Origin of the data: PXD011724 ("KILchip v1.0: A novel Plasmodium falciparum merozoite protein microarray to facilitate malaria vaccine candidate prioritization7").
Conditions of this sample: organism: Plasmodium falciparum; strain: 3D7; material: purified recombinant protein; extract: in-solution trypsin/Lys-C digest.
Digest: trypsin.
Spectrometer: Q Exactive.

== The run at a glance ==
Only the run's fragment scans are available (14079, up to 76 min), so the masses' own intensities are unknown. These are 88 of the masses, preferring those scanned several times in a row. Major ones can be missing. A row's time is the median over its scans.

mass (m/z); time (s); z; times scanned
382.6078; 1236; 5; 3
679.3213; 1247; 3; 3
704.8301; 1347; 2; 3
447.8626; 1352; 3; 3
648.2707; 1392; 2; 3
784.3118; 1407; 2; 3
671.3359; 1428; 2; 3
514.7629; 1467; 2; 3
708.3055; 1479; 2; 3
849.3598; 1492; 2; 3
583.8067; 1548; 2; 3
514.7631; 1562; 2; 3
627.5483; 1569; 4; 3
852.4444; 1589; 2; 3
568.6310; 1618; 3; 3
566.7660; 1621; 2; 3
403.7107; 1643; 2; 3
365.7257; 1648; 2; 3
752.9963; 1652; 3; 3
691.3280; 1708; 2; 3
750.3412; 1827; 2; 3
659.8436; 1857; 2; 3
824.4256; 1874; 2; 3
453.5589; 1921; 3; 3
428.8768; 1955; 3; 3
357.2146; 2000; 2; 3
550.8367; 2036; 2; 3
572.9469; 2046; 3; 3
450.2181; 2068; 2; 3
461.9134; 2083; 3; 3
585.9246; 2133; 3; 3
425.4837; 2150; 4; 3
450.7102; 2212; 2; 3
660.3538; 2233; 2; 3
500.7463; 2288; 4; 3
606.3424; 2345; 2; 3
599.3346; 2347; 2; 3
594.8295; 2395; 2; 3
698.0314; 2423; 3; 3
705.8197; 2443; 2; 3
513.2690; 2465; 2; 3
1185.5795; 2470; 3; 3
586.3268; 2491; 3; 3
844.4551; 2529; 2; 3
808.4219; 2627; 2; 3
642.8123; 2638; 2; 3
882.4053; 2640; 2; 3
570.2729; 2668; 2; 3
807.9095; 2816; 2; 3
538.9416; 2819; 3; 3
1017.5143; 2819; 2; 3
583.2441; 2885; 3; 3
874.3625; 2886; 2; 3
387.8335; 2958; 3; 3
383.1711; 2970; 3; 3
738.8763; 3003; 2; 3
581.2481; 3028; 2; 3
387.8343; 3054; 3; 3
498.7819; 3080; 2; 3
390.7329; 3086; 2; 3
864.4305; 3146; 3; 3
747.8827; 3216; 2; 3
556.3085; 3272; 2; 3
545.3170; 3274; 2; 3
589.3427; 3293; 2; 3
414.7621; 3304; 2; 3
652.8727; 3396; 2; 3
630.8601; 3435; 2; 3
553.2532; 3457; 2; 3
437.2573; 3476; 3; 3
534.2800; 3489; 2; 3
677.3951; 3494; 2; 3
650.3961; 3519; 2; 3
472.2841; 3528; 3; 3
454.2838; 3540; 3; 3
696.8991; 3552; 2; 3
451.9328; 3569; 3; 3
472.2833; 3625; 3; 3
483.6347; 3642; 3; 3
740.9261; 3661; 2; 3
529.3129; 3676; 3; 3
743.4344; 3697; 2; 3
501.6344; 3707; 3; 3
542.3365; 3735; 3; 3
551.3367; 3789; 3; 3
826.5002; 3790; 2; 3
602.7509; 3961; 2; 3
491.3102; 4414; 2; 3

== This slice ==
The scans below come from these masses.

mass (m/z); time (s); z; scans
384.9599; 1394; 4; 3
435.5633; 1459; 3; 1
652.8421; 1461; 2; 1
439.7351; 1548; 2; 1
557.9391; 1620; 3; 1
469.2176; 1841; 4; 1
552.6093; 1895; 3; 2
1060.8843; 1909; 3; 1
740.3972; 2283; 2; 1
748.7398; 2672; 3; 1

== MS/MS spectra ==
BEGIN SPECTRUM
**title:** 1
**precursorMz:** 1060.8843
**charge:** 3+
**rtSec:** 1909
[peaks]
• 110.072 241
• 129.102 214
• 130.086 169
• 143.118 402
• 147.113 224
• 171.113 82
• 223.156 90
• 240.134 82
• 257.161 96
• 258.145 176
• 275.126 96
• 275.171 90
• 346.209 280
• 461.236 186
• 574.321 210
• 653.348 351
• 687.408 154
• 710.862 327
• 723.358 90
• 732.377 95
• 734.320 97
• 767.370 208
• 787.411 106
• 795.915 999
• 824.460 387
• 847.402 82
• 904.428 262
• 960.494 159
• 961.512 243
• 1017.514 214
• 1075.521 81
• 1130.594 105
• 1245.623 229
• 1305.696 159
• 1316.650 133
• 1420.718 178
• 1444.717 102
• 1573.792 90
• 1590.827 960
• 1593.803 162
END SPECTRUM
Candidate: no confident match

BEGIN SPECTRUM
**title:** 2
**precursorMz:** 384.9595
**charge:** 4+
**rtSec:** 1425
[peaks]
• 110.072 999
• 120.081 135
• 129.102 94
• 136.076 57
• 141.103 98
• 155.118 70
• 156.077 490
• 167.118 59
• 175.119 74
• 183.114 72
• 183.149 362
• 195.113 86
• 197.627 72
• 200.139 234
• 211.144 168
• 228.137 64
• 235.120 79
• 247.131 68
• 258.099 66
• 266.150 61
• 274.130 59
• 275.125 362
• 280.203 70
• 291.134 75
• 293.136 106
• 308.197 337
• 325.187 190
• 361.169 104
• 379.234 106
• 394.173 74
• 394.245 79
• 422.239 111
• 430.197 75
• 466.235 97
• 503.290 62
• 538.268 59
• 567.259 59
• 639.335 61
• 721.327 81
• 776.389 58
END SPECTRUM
Candidate: LFQVHTFEIFQK, probability 60%
Peaks accounted for: 110.072 = imm(H), 120.081 = imm(F), 129.102 = y1-H2O, 422.239 = y3

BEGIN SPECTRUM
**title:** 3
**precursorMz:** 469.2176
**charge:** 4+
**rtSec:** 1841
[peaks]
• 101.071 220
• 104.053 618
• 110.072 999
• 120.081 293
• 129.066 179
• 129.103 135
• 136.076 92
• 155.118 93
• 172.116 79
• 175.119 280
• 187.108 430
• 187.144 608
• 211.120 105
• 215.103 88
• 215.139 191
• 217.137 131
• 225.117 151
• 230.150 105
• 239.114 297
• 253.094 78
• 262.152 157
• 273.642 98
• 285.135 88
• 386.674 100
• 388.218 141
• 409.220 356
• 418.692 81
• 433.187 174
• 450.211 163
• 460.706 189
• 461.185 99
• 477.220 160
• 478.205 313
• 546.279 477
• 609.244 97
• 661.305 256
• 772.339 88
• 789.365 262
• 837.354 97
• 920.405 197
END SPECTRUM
Candidate: QQTHMLDVMQDHFSR isolated at M+1, probability 90%
Peaks accounted for: 101.071 = a1, 104.053 = imm(M), 110.072 = imm(H), 120.081 = imm(F), 175.119 = y1, 187.108 = int(DV-CO), 215.103 = int(DV), 239.114 = b2-H2O, 253.094 = int(DH), 262.152 = y2, 273.642 = y4++, 285.135 = int(HF), 386.674 = y6-NH3++, 409.220 = y3, 418.692 = b7-H2O++, 460.706 = y7++, 478.205 = b4-NH3, 546.279 = y4, 609.244 = b5-NH3, 661.305 = y5, 772.339 = y6-NH3, 789.365 = y6, 837.354 = b7-NH3, 920.405 = y7

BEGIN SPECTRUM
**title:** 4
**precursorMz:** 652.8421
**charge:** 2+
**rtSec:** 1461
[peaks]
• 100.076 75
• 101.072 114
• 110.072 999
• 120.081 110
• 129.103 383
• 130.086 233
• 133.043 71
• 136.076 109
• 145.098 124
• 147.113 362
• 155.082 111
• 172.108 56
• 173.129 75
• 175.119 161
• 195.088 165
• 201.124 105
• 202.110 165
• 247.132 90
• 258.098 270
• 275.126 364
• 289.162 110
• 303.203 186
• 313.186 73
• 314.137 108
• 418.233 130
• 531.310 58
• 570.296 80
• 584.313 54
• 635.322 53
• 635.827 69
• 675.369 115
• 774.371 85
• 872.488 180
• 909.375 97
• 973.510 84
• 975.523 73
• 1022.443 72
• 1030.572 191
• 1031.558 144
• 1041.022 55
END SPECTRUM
Candidate: HHGTPMLLDGVK, probability 99%
Peaks accounted for: 110.072 = imm(H), 129.103 = y1-H2O, 130.086 = y1-NH3, 147.113 = y1, 195.088 = int(HG), 247.132 = a2, 275.126 = b2, 303.203 = y3, 314.137 = b3-H2O, 418.233 = y4, 531.310 = y5, 570.296 = int(PMLLD), 584.313 = y11++, 774.371 = b7, 872.488 = y8, 1030.572 = y10

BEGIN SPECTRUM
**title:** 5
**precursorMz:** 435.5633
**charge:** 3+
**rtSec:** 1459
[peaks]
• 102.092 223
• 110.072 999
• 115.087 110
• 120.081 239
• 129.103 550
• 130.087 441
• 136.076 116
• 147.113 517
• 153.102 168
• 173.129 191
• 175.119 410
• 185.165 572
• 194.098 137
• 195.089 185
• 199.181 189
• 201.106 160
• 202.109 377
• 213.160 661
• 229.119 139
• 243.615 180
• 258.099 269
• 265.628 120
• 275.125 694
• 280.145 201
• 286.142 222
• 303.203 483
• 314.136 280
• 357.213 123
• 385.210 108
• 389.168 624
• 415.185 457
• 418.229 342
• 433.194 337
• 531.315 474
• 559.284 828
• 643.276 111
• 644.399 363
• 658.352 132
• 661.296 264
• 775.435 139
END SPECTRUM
Same neutral mass as scan 4, in a different charge state and at about the same time. Recurring here: scan 4's b2, y1, y3, y4 and y5.
Candidate: HHGTPMLLDGVK, probability 99%
Peaks accounted for: 110.072 = imm(H), 129.103 = y1-H2O, 130.087 = y1-NH3, 147.113 = y1, 195.089 = int(HG), 201.106 = y4-NH3++, 229.119 = int(LD), 265.628 = b5++, 275.125 = b2, 286.142 = int(LDG), 303.203 = y3, 314.136 = b3-H2O, 385.210 = int(LDGV), 415.185 = b4-H2O, 418.229 = y4, 433.194 = b4, 531.315 = y5, 643.276 = b6-H2O, 644.399 = y6, 775.435 = y7

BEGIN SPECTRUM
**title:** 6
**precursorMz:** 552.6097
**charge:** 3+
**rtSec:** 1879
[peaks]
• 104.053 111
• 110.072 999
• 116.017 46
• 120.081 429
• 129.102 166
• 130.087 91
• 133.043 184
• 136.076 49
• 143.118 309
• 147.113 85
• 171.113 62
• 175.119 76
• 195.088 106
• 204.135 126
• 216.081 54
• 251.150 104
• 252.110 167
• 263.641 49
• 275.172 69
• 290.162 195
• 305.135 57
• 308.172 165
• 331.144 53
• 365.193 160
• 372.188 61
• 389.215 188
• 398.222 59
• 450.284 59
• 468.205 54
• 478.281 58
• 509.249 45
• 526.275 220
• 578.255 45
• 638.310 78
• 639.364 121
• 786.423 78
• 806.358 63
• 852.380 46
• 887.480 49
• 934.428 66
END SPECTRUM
Candidate: GLHGIC(cam)MTFLHNAGK, probability 99%
Peaks accounted for: 104.053 = imm(M), 110.072 = imm(H), 120.081 = imm(F), 129.102 = y1-H2O, 130.087 = y1-NH3, 133.043 = imm(C(cam)), 143.118 = a2, 147.113 = y1, 171.113 = b2, 195.088 = int(HG), 204.135 = y2, 251.150 = int(LH), 252.110 = int(HN), 263.641 = y5++, 275.172 = y3, 290.162 = b3-H2O, 308.172 = b3, 331.144 = int(GIC(cam)), 365.193 = b4, 372.188 = y4-NH3, 389.215 = y4, 398.222 = int(FLH), 450.284 = a5, 468.205 = int(HGIC(cam)), 478.281 = b5, 509.249 = y5-NH3, 526.275 = y5, 638.310 = b6, 639.364 = y6, 786.423 = y7, 852.380 = b8-H2O, 887.480 = y8

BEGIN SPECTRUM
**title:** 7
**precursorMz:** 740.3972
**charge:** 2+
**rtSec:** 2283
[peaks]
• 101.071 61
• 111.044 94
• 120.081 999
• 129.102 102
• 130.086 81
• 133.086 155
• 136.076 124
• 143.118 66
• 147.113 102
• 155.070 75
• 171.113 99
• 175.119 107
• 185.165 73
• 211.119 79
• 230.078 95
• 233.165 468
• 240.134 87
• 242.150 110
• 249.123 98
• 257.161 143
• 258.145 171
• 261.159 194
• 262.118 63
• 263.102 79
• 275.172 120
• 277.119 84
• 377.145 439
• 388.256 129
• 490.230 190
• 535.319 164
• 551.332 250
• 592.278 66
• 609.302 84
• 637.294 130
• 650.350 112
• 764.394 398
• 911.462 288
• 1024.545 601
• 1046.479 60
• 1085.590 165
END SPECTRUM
Candidate: KVLNNFDFQVQK, probability 85%
Peaks accounted for: 101.071 = imm(Q), 120.081 = imm(F), 129.102 = y1-H2O, 130.086 = y1-NH3, 147.113 = y1, 257.161 = y2-H2O, 258.145 = y2-NH3, 275.172 = y2, 377.145 = int(NFD), 490.230 = int(DFQV), 551.332 = b5-H2O, 764.394 = y6, 911.462 = y7

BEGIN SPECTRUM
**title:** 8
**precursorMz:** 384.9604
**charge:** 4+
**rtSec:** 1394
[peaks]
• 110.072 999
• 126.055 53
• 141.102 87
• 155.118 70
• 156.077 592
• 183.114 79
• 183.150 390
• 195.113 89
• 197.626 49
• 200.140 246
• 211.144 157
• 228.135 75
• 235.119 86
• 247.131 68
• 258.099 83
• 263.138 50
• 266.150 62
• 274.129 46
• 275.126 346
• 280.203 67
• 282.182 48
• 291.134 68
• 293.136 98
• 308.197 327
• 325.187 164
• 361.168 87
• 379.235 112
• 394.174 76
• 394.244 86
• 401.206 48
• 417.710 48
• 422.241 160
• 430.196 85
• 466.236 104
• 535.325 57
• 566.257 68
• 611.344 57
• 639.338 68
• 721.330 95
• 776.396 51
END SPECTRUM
Candidate: LFQVHTFEIFQK, probability 60%
Peaks accounted for: 110.072 = imm(H), 422.241 = y3, 535.325 = y4

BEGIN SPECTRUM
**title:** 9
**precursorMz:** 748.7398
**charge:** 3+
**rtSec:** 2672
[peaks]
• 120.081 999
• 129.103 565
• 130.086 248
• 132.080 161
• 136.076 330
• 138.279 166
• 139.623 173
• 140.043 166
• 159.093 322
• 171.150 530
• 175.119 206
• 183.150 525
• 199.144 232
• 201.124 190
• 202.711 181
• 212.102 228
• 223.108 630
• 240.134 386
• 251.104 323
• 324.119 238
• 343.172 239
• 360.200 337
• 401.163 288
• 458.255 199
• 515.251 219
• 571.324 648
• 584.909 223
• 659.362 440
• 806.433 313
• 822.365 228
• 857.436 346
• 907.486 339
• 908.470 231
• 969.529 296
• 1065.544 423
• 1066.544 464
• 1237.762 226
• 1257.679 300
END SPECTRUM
Candidate: VVEKPSTDLPLGTTFWLGQR, probability 90%
Peaks accounted for: 120.081 = imm(F), 159.093 = imm(W), 171.150 = a2, 175.119 = y1, 199.144 = b2, 343.172 = y3-NH3, 360.200 = y3, 659.362 = y5, 806.433 = y6, 907.486 = y7, 969.529 = b9, 1065.544 = y9, 1066.544 = y9 M+1, 1257.679 = y11-H2O

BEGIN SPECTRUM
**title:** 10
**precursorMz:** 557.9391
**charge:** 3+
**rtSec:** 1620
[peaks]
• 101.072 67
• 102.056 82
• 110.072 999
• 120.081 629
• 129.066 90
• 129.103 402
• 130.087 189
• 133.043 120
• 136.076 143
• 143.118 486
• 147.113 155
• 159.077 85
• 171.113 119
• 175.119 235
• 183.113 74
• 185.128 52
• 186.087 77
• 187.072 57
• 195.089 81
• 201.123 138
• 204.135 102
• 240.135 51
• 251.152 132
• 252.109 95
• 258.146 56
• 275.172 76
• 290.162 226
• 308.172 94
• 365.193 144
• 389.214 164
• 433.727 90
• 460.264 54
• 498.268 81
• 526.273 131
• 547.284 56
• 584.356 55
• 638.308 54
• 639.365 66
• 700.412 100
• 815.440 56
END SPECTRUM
Against scan 6, the neutral mass is about 15.99 Da heavier. Recurring here: that scan's b3, b4, b6, y1, y2, y3, y4 and y5.
Candidate: GLHGIC(cam)M(ox)TFLHNAGK, probability 99%
Peaks accounted for: 101.072 = int(AG-CO), 110.072 = imm(H), 120.081 = imm(F), 129.066 = int(AG), 129.103 = y1-H2O, 130.087 = y1-NH3, 133.043 = imm(C(cam)), 143.118 = a2, 147.113 = y1, 171.113 = b2, 186.087 = int(NA), 195.089 = int(HG), 204.135 = y2, 251.152 = int(LH), 252.109 = int(HN), 258.146 = y3-NH3, 275.172 = y3, 290.162 = b3-H2O, 308.172 = b3, 365.193 = b4, 389.214 = y4, 460.264 = b5-H2O, 526.273 = y5, 638.308 = b6

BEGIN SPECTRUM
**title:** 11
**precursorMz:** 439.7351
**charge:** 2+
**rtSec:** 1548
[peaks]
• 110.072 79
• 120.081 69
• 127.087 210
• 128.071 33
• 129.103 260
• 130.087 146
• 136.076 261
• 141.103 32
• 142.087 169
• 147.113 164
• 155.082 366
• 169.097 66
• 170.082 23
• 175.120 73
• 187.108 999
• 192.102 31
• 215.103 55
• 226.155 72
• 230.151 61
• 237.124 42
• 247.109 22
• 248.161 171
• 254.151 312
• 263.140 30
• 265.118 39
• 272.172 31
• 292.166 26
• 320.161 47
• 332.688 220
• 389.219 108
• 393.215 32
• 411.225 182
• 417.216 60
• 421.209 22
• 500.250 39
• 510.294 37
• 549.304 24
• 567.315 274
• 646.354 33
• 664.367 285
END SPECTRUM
Candidate: DVPGVYTK, probability 99%
Peaks accounted for: 127.087 = int(PG-CO), 129.103 = y1-H2O, 130.087 = y1-NH3, 136.076 = imm(Y), 147.113 = y1, 155.082 = int(PG), 187.108 = a2, 215.103 = b2, 230.151 = y2-H2O, 237.124 = int(YT-CO), 247.109 = int(YT-H2O), 248.161 = y2, 254.151 = int(VPG), 263.140 = int(VY), 265.118 = int(YT), 320.161 = int(GVY), 332.688 = y6++, 393.215 = y3-H2O, 411.225 = y3, 417.216 = int(PGVY), 421.209 = int(GVYT), 510.294 = y4, 549.304 = y5-H2O, 567.315 = y5, 646.354 = y6-H2O, 664.367 = y6

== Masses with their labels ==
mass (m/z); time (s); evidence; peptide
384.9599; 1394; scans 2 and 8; LFQVHTFEIFQK (uncertain)
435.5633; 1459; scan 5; HHGTPMLLDGVK
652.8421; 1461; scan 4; HHGTPMLLDGVK
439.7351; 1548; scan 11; DVPGVYTK
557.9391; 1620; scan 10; GLHGIC(cam)M(ox)TFLHNAGK
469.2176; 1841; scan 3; QQTHMLDVMQDHFSR isolated at M+1
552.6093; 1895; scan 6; GLHGIC(cam)MTFLHNAGK
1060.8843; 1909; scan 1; unknown
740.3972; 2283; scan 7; KVLNNFDFQVQK
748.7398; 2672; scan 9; VVEKPSTDLPLGTTFWLGQR